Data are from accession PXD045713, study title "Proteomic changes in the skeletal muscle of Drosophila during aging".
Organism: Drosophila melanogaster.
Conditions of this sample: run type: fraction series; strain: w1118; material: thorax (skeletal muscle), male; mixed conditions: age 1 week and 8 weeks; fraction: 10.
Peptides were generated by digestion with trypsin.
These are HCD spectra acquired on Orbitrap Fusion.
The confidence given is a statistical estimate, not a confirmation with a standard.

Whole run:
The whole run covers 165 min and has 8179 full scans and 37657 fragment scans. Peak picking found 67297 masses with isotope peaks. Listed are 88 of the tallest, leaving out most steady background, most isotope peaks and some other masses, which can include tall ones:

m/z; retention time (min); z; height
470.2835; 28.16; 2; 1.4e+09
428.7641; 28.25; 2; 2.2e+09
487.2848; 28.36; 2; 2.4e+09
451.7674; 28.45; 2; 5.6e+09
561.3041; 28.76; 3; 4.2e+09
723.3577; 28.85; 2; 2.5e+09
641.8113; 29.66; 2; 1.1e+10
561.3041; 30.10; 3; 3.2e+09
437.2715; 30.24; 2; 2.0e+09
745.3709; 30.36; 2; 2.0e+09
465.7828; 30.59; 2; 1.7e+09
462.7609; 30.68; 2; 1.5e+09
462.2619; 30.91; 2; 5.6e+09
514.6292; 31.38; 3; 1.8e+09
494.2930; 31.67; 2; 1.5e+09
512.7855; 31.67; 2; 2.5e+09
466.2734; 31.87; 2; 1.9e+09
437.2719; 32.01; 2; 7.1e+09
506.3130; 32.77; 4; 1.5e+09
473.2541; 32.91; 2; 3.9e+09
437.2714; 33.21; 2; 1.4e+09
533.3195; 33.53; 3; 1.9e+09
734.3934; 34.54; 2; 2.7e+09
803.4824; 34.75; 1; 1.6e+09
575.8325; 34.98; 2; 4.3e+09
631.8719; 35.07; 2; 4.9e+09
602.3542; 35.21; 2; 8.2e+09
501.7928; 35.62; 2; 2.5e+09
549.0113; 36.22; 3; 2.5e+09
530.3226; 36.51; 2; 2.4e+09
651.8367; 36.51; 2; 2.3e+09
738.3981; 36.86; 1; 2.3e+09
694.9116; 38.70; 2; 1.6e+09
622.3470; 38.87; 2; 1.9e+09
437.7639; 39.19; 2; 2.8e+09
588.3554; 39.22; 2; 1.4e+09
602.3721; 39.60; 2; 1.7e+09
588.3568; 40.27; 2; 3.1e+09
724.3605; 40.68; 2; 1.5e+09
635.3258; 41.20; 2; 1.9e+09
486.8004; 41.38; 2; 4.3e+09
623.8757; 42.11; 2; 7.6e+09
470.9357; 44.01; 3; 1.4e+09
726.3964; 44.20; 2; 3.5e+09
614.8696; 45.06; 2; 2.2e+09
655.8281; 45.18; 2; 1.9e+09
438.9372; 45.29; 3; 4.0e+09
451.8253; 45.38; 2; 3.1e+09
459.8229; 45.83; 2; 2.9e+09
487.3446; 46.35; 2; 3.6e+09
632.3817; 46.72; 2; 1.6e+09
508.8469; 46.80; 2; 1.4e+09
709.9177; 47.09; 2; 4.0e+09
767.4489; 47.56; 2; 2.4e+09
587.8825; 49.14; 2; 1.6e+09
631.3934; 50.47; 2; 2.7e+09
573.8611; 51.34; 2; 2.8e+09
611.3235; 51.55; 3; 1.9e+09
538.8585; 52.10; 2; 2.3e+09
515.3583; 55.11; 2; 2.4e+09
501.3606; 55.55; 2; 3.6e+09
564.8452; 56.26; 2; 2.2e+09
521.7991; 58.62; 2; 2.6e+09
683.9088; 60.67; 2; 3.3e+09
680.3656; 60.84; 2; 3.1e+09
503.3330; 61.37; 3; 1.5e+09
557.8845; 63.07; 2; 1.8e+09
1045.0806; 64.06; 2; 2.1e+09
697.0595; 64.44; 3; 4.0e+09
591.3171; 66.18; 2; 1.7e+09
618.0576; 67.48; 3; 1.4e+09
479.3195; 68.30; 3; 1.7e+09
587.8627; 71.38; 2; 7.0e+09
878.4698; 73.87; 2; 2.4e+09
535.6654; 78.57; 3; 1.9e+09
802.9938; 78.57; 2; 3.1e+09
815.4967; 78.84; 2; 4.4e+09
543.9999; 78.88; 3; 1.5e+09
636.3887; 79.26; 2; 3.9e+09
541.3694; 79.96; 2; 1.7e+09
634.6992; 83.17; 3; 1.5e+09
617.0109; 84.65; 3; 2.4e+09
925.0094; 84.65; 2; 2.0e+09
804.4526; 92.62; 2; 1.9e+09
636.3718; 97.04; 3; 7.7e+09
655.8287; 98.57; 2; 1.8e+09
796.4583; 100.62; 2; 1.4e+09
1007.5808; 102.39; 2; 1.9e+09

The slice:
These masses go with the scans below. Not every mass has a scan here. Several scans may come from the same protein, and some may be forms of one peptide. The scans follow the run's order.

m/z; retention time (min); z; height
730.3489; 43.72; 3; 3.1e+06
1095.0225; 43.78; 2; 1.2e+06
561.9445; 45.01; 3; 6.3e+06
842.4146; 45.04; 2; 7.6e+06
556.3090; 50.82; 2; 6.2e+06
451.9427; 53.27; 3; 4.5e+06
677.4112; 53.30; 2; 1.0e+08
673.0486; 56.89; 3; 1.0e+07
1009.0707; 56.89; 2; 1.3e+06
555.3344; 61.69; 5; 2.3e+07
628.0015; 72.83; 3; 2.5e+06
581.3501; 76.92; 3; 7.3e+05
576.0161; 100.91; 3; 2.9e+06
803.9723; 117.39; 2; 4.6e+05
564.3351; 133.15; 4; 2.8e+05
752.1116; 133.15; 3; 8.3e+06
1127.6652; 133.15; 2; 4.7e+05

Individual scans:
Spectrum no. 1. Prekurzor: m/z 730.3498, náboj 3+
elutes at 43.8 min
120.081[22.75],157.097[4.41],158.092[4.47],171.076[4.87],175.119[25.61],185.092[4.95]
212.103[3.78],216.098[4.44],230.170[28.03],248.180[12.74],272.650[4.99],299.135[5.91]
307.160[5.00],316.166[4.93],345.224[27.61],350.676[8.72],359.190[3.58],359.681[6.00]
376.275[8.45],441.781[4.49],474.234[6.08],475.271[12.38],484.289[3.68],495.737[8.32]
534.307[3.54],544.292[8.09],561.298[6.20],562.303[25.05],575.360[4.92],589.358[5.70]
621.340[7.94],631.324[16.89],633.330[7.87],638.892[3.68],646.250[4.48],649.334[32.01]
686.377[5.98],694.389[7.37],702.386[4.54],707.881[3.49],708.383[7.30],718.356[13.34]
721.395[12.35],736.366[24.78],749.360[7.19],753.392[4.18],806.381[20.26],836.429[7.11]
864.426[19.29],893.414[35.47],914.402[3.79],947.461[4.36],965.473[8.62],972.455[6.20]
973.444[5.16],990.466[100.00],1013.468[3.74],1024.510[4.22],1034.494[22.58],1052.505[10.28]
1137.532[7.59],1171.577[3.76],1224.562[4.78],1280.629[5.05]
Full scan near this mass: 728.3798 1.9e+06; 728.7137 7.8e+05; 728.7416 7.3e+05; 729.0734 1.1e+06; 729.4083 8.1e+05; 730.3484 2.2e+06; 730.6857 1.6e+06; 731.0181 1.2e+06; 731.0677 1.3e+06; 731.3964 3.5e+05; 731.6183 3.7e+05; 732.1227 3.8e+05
Peptide: (+229.16)-GSTSSSQTSFPSGGMTDAVR [99%]
Fragment ions:
- Imm-F, 120.081
- PS-CO internal, 157.097
- y1-NH3, 158.092
- y1, 175.119
- PS internal, 185.092
- SQ internal, 216.098
- whole tag, 230.170
- PSGG internal, 299.135
- y3, 345.224
- b3, 475.271
- y10++, 495.737
- a4, 534.307
- b4-H2O, 544.292
- y5, 561.298
- b4, 562.303
- a5, 621.340
- b5-H2O, 631.324
- b5, 649.334
- b6-H2O, 718.356
- b6, 736.366
- y7, 749.360
- y8, 806.381
- a7, 836.429
- b7, 864.426
- y9, 893.414
- b8-H2O, 947.461
- b8, 965.473
- y10-H2O, 972.455
- y10-NH3, 973.444
- y10, 990.466
- a9, 1024.510
- b9-H2O, 1034.494
- b9, 1052.505
- y11, 1137.532
- y12, 1224.562

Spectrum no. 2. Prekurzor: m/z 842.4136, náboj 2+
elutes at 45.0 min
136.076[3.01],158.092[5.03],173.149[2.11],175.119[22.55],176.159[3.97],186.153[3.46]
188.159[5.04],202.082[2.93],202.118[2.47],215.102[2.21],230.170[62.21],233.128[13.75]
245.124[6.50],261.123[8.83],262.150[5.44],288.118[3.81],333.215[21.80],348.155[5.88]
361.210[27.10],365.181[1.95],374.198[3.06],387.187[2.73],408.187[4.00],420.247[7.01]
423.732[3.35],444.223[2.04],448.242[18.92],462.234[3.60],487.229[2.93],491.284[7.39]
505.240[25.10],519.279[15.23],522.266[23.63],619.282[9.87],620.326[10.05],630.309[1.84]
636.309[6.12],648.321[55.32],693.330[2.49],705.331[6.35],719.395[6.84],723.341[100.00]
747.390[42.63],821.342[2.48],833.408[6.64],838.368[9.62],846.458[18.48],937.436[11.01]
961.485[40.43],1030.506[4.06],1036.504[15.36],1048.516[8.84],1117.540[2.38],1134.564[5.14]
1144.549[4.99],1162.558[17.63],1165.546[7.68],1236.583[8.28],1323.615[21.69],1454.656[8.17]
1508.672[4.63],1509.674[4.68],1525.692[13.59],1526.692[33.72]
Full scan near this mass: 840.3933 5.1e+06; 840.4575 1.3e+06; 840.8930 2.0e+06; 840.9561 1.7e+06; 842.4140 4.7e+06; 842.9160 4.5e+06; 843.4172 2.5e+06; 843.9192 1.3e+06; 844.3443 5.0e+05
Peptide: (+229.16)-MSAEVVDSNPYSR [99%]
Fragment ions:
- Imm-Y, 136.076
- y1-NH3, 158.092
- y1, 175.119
- SN internal, 202.082
- VD internal, 215.102
- whole tag, 230.170
- PY-CO internal, 233.128
- y2-NH3, 245.124
- PY internal, 261.123
- y2, 262.150
- SAE internal, 288.118
- a1, 333.215
- PYS internal, 348.155
- b1, 361.210
- SAEV internal, 387.187
- y3-NH3, 408.187
- a2, 420.247
- b2, 448.242
- a3, 491.284
- y4-NH3, 505.240
- b3, 519.279
- y4, 522.266
- y5-NH3, 619.282
- a4, 620.326
- b4-H2O, 630.309
- y5, 636.309
- b4, 648.321
- y6-H2O, 705.331
- a5, 719.395
- y6, 723.341
- b5, 747.390
- y7-NH3, 821.342
- prec-H2O++, 833.408
- y7, 838.368
- b6, 846.458
- y8, 937.436
- b7, 961.485
- b8-H2O, 1030.506
- y9, 1036.504
- b8, 1048.516
- a9, 1134.564
- b9-H2O, 1144.549
- b9, 1162.558
- y10, 1165.546
- y11, 1236.583
- y12, 1323.615

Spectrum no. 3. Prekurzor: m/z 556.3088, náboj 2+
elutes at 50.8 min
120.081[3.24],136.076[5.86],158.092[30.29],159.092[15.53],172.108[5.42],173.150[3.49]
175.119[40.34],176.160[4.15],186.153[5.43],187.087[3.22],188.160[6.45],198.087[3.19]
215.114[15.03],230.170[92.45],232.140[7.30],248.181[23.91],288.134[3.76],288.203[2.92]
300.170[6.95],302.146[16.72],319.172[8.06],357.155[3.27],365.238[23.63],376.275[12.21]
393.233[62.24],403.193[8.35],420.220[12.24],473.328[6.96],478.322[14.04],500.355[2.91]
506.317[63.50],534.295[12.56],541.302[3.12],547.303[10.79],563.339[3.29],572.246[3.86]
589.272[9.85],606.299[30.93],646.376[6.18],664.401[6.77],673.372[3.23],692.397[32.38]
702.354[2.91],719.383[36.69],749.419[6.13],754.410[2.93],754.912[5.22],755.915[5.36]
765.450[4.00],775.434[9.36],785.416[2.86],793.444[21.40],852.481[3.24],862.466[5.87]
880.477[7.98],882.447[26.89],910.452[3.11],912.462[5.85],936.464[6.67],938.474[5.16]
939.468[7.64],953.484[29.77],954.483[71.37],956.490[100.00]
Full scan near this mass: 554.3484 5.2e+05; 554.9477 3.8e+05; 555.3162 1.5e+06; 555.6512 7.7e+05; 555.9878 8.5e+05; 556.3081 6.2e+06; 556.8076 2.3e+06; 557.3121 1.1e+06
Peptide: (+229.16)-YIWTSGR [99%]
Fragment ions:
- Imm-Y, 136.076
- y1-NH3, 158.092
- Imm-W, 159.092
- y1, 175.119
- y2-NH3, 215.114
- whole tag, 230.170
- y2, 232.140
- WT internal, 288.134
- IW internal, 300.170
- y3-NH3, 302.146
- y3, 319.172
- a1, 365.238
- b1, 393.233
- y4-NH3, 403.193
- y4, 420.220
- a2, 478.322
- b2, 506.317
- prec-H2O++, 547.303
- y5-NH3, 589.272
- y5, 606.299
- a3, 664.401
- b3, 692.397
- y6-NH3, 702.354
- y6, 719.383
- a4, 765.450
- b4-H2O, 775.434
- b4, 793.444
- a5, 852.481
- b5-H2O, 862.466
- b5, 880.477

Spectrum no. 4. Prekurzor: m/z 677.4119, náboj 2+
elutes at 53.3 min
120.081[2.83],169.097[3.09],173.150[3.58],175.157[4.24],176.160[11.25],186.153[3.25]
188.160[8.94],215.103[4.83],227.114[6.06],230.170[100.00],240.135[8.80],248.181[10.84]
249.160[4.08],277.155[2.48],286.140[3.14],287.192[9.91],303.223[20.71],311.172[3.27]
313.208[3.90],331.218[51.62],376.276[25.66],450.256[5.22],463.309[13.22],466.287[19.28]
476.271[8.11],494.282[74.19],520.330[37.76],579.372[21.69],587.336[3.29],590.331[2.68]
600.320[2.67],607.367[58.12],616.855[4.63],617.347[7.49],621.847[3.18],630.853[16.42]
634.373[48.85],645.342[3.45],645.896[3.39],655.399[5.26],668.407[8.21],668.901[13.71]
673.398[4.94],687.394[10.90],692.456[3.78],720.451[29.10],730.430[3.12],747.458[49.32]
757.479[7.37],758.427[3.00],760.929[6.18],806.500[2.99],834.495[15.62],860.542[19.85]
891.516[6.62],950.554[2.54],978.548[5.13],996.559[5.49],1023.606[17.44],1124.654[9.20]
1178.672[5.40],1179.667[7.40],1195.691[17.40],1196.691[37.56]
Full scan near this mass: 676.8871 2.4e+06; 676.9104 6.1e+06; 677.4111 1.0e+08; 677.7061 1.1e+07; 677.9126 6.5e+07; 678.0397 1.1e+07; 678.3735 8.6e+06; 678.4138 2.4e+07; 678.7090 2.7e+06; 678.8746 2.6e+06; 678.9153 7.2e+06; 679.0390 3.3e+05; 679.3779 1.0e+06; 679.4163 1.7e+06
Peptide: (+229.16)-TYILNGSK(+229.16) [99%]
Fragment ions:
- whole tag, 230.170
- YI-CO internal, 249.160
- YI internal, 277.155
- a1, 303.223
- b1, 331.218
- y1, 376.276
- y2, 463.309
- a2, 466.287
- b2-H2O, 476.271
- b2, 494.282
- y3, 520.330
- a3, 579.372
- b3, 607.367
- y4-NH3, 617.347
- y4, 634.373
- prec-H2O++, 668.407
- prec-NH3++, 668.901
- a4, 692.456
- b4, 720.451
- y5-NH3, 730.430
- y5, 747.458
- a5, 806.500
- b5, 834.495
- y6, 860.542
- b6, 891.516
- a7, 950.554
- b7, 978.548
- y7, 1023.606

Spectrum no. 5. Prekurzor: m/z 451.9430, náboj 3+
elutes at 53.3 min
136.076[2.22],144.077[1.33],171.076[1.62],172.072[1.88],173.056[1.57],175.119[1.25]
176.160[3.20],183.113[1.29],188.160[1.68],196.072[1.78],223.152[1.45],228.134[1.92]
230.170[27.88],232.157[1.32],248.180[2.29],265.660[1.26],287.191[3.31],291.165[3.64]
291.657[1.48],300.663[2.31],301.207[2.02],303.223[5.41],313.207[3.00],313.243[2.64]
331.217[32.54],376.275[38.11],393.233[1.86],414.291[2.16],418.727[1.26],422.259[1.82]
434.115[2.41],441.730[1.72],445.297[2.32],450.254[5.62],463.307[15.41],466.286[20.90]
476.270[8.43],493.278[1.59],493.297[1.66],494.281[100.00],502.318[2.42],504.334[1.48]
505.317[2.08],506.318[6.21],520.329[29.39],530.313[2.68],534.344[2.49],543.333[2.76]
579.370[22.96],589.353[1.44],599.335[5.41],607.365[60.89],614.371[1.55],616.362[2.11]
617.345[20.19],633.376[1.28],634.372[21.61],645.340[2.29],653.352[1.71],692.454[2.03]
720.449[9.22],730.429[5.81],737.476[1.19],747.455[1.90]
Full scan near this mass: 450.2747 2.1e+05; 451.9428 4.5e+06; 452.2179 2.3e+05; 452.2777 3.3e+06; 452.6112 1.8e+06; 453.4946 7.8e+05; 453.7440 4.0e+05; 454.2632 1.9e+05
The same neutral mass as scan 4, in a different charge state and at about the same time. The peaks in common include scan 4's b2, b3, b4, y1, y2, y3, y4 and y5.
Peptide: (+229.16)-TYILNGSK(+229.16) [99%]
Fragment ions:
- Imm-Y, 136.076
- NG-CO internal, 144.077
- NG internal, 172.072
- y2-H2O++, 223.152
- LN internal, 228.134
- whole tag, 230.170
- y2++, 232.157
- a1, 303.223
- b1, 331.217
- y1, 376.275
- y6-NH3++, 422.259
- y2-H2O, 445.297
- y2, 463.307
- a2, 466.286
- b2-H2O, 476.270
- b2, 494.281
- y3-H2O, 502.318
- y3, 520.329
- a3, 579.370
- b3-H2O, 589.353
- b3, 607.365
- y4-H2O, 616.362
- y4-NH3, 617.345
- y4, 634.372
- a4, 692.454
- b4, 720.449
- y5-NH3, 730.429
- y5, 747.455

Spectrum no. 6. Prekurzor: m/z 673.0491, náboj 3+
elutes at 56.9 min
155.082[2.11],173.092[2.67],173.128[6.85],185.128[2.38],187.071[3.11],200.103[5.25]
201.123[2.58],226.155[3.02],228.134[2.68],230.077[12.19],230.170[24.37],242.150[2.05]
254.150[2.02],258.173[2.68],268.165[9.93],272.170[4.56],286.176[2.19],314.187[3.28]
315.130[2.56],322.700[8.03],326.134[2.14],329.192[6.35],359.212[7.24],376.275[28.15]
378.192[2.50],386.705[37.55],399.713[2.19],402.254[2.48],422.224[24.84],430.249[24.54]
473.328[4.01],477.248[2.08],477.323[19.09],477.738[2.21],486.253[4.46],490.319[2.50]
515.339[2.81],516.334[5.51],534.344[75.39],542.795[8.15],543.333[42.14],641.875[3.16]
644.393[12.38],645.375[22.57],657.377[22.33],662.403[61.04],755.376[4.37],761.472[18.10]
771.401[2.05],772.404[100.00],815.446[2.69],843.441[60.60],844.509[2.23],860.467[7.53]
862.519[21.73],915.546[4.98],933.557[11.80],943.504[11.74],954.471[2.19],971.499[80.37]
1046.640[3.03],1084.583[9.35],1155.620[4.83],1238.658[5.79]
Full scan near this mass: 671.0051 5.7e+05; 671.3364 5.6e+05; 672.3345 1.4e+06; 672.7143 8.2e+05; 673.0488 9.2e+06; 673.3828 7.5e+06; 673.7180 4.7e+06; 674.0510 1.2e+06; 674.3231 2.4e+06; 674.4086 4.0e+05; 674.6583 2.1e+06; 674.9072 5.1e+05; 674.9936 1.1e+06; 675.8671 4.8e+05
Peptide: (+229.16)-EAINDAQLATVQGTK(+229.16) [99%]
Fragment ions:
- AT-H2O internal, 155.082
- AT internal, 173.092
- TV-CO internal, 173.128
- AI internal, 185.128
- DA internal, 187.071
- AQ internal, 200.103
- TV internal, 201.123
- IN internal, 228.134
- ND internal, 230.077
- whole tag, 230.170
- QL internal, 242.150
- LAT-H2O internal, 268.165
- LAT internal, 286.176
- DAQ internal, 315.130
- y4-H2O++, 322.700
- b1, 359.212
- y1, 376.275
- a2, 402.254
- b2, 430.249
- y2, 477.323
- a3, 515.339
- y3-H2O, 516.334
- y3, 534.344
- b3, 543.333
- y4-H2O, 644.393
- y4-NH3, 645.375
- b4, 657.377
- y4, 662.403
- b5-NH3, 755.376
- y5, 761.472
- b5, 772.404
- a6, 815.446
- b6, 843.441
- y6-H2O, 844.509
- y6, 862.519
- y7-H2O, 915.546
- y7, 933.557
- a7, 943.504
- b7-NH3, 954.471
- b7, 971.499
- y8, 1046.640
- b8, 1084.583
- b9, 1155.620
- b10-H2O, 1238.658

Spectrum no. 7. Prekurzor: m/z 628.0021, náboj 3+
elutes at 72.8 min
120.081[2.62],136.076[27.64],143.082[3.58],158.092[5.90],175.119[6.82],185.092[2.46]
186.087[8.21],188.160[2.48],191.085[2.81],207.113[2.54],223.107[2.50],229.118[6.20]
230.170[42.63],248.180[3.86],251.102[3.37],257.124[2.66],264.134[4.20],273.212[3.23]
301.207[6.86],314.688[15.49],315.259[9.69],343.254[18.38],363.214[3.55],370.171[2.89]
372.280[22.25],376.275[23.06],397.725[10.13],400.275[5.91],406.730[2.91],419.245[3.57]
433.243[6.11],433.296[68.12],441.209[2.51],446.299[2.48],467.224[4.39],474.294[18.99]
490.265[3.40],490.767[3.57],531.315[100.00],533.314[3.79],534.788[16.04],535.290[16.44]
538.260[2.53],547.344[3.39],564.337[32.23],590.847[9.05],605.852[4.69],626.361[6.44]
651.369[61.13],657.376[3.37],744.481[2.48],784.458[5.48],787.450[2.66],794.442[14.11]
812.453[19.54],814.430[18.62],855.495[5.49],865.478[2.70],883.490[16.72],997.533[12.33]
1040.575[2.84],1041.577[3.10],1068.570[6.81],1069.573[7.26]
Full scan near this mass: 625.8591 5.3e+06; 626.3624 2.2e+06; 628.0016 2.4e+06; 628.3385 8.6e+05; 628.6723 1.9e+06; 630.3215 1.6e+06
Peptide: (+229.16)-LMGPPSANAYSMGK(+229.16) [99%]
Fragment ions:
- Imm-Y, 136.076
- AN-CO internal, 158.092
- PS internal, 185.092
- AN internal, 186.087
- YS-CO internal, 223.107
- whole tag, 230.170
- YS internal, 251.102
- ANA internal, 257.124
- a1, 315.259
- b1, 343.254
- PSAN internal, 370.171
- y1, 376.275
- y2, 433.296
- PSANA internal, 441.209
- a2, 446.299
- PPSAN internal, 467.224
- b2, 474.294
- b3, 531.315
- PPSANA internal, 538.260
- y3, 564.337
- y4, 651.369
- a6, 784.458
- b6-H2O, 794.442
- b6, 812.453
- y5, 814.430
- a7, 855.495
- b7-H2O, 865.478
- b7, 883.490
- b8, 997.533
- a9, 1040.575
- a9 13C, 1041.577
- b9, 1068.570
- b9 13C, 1069.573

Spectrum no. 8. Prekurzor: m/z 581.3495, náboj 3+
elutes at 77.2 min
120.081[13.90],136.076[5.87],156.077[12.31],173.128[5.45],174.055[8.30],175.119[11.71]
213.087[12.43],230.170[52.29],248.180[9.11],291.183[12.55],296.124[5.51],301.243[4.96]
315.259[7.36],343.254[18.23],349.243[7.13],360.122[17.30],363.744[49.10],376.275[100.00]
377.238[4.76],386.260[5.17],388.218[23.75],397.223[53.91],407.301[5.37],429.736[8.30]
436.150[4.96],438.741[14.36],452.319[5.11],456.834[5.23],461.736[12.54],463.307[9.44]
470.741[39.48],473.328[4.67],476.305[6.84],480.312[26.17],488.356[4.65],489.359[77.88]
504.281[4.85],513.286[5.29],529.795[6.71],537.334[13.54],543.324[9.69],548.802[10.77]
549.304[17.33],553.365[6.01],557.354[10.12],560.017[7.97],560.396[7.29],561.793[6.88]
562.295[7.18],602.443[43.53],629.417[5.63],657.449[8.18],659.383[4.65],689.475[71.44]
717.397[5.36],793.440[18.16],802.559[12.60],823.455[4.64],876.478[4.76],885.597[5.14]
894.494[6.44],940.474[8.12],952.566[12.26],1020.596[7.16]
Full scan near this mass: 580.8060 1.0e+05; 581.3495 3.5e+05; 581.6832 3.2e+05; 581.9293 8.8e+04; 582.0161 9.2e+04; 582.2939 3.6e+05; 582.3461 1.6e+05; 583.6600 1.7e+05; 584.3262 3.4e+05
Peptide: (+229.16)-LHTPDM(+15.99)ISLLK(+229.16) [99%]
Fragment ions:
- PD internal, 213.087
- whole tag, 230.170
- b3++, 291.183
- a1, 315.259
- b1, 343.254
- PDM(+15.99) internal, 360.122
- y1, 376.275
- b5-H2O++, 388.218
- b5++, 397.223
- a2, 452.319
- b6-H2O++, 461.736
- b6++, 470.741
- b2, 480.312
- y2, 489.359
- a3, 553.365
- prec-CH4SO+++, 560.017
- b8-H2O++, 561.793
- b8-H2O++ 13C, 562.295
- y3, 602.443
- y4, 689.475
- b5, 793.440
- y5, 802.559
- b6-CH4SO, 876.478
- y6-CH4SO, 885.597
- b6, 940.474

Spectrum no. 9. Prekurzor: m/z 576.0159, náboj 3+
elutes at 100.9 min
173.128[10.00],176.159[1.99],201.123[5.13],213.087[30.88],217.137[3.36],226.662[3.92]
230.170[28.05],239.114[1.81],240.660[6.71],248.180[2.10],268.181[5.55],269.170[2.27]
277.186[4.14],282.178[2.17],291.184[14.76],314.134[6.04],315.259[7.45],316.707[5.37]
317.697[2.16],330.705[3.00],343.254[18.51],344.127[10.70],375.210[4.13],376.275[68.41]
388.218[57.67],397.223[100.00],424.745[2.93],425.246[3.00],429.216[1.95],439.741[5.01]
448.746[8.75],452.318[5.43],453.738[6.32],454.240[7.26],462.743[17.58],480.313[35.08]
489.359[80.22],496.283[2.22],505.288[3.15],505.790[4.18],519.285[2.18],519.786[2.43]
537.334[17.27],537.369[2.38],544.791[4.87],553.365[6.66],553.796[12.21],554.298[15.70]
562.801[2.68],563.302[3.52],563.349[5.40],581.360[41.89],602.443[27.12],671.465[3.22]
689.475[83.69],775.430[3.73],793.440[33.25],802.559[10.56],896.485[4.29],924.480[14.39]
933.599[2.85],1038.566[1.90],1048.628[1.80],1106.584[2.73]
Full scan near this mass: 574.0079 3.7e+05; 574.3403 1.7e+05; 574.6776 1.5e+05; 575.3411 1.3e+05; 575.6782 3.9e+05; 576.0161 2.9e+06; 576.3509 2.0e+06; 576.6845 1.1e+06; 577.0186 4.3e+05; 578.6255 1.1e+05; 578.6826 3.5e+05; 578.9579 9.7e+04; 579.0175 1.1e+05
Relative to scan 8, the neutral mass is about 16.00 Da lighter. The peaks in common include scan 8's b3++, b5, b5++, y1, y2, y3, y4 and y5. Moved by the same mass, divided by the ion's charge: scan 8's b6 to 924.480, b6++ to 462.743.
Peptide: (+229.16)-LHTPDMISLLK(+229.16) [99%]
Fragment ions:
- IS-CO internal, 173.128
- IS internal, 201.123
- PD internal, 213.087
- whole tag, 230.170
- HT internal, 239.114
- b2++, 240.660
- b3-H2O++, 282.178
- b3++, 291.184
- TPD internal, 314.134
- a1, 315.259
- b4-H2O++, 330.705
- b1, 343.254
- PDM internal, 344.127
- y1, 376.275
- b5-H2O++, 388.218
- b5++, 397.223
- a2, 452.318
- b6-H2O++, 453.738
- b6-H2O++ 13C, 454.240
- b6++, 462.743
- b2, 480.313
- y2, 489.359
- b7++, 519.285
- b7++ 13C, 519.786
- a3, 553.365
- b8-H2O++, 553.796
- b8-H2O++ 13C, 554.298
- b8++, 562.801
- b8++ 13C, 563.302
- b3-H2O, 563.349
- b3, 581.360
- y3, 602.443
- y4-H2O, 671.465
- y4, 689.475
- b5-H2O, 775.430
- b5, 793.440
- y5, 802.559
- a6, 896.485
- b6, 924.480
- y6, 933.599
- y7, 1048.628
- b8-H2O, 1106.584

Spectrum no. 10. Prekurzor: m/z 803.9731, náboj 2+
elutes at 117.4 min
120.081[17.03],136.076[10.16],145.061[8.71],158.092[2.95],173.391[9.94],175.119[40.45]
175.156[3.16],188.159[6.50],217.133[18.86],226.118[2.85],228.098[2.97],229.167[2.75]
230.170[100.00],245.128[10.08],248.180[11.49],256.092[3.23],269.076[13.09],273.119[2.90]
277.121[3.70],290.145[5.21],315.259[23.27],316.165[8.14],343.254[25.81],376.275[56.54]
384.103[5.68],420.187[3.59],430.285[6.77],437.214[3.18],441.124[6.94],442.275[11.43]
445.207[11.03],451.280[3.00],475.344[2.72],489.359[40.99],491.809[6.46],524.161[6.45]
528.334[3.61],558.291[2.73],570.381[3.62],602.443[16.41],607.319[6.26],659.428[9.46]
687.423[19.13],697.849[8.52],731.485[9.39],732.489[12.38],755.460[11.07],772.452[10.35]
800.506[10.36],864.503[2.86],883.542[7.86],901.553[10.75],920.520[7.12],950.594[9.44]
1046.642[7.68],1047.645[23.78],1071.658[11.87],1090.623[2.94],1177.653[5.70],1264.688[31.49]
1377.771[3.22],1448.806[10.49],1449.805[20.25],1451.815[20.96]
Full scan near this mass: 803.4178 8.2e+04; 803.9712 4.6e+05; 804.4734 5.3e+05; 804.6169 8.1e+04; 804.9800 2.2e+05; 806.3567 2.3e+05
Peptide: (+229.16)-ISSGLLTVAVFDR [99%]
Fragment ions:
- Imm-F, 120.081
- y1-NH3, 158.092
- y1, 175.119
- whole tag, 230.170
- y2-NH3, 273.119
- y2, 290.145
- a1, 315.259
- b1, 343.254
- y3-NH3, 420.187
- b2, 430.285
- y3, 437.214
- y5, 607.319
- a5, 659.428
- b5, 687.423
- b6, 800.506
- b7-H2O, 883.542
- b7, 901.553
- y8, 920.520
- b9, 1071.658
- y10, 1090.623
- y11, 1177.653
- y12, 1264.688

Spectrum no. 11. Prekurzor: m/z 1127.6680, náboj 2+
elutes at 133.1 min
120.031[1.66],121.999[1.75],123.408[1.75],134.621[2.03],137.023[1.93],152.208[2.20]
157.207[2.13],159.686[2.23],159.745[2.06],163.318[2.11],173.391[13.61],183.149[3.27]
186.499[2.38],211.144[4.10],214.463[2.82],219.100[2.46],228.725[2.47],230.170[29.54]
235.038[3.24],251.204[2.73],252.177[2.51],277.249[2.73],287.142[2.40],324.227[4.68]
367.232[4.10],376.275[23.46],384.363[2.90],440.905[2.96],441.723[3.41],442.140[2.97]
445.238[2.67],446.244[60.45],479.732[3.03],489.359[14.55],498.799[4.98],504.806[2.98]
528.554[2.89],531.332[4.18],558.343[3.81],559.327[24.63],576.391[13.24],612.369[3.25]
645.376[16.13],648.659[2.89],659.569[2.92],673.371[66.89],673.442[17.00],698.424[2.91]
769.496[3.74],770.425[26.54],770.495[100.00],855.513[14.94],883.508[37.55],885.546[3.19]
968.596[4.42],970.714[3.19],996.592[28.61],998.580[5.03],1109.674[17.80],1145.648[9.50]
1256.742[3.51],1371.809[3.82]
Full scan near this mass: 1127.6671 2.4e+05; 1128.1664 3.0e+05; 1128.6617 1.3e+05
Peptide: (+229.16)-TDLNPILIFNNPPSIK(+229.16) [99%]
Fragment ions:
- PI-CO internal, 183.149
- PI internal, 211.144
- whole tag, 230.170
- PIL internal, 324.227
- y1, 376.275
- b2, 446.244
- y2, 489.359
- a3, 531.332
- b3, 559.327
- y3, 576.391
- a4, 645.376
- b4, 673.371
- y4, 673.442
- PILIFN internal, 698.424
- b5, 770.425
- y5, 770.495
- a6, 855.513
- b6, 883.508
- a7, 968.596
- b7, 996.592
- y7, 998.580
- b8, 1109.674
- y8, 1145.648
- b9, 1256.742
- y10, 1371.809

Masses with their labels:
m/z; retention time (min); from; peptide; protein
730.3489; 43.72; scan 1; (+229.16)-GSTSSSQTSFPSGGMTDAVR; TfIIS
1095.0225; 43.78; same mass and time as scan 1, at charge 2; (+229.16)-GSTSSSQTSFPSGGMTDAVR; TfIIS
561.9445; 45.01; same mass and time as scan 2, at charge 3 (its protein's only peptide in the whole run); (+229.16)-MSAEVVDSNPYSR; Uba5 (rests on one peptide)
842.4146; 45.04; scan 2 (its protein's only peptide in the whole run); (+229.16)-MSAEVVDSNPYSR; Uba5 (rests on one peptide)
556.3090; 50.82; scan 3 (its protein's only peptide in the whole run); (+229.16)-YIWTSGR; LD12305p (Q9VGA3) (rests on one peptide)
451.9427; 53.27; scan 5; (+229.16)-TYILNGSK(+229.16); glutaryl-CoA dehydrogenase (ETF) (Q9VMC6)
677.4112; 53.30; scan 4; (+229.16)-TYILNGSK(+229.16); glutaryl-CoA dehydrogenase (ETF) (Q9VMC6)
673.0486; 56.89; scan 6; (+229.16)-EAINDAQLATVQGTK(+229.16); TfIIS
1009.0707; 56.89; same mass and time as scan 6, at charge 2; (+229.16)-EAINDAQLATVQGTK(+229.16); TfIIS
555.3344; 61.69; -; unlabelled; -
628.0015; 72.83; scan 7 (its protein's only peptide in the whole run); (+229.16)-LMGPPSANAYSMGK(+229.16); RH72958p (Q9VZ34) (rests on one peptide)
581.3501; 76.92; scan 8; (+229.16)-LHTPDM(+15.99)ISLLK(+229.16); glutaryl-CoA dehydrogenase (ETF) (Q9VMC6)
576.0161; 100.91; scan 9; (+229.16)-LHTPDMISLLK(+229.16); glutaryl-CoA dehydrogenase (ETF) (Q9VMC6)
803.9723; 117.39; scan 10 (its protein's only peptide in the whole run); (+229.16)-ISSGLLTVAVFDR; Tbcd (rests on one peptide)
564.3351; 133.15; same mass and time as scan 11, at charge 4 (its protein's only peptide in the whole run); (+229.16)-TDLNPILIFNNPPSIK(+229.16); oya (rests on one peptide)
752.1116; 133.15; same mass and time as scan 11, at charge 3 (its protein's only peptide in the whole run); (+229.16)-TDLNPILIFNNPPSIK(+229.16); oya (rests on one peptide)
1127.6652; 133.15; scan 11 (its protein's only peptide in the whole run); (+229.16)-TDLNPILIFNNPPSIK(+229.16); oya (rests on one peptide)

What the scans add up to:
- Scans 1 and 6: 2 peptides of Transcription elongation factor S-II (TfIIS, P20232). These scans cover residues 135-154 and 255-269 of its 313 residues.
- Scans 4, 5, 8 and 9: 2 peptides of glutaryl-CoA dehydrogenase (ETF) (152078_at, Q9VMC6). These scans cover residues 184-191 and 344-354 of its 419 residues.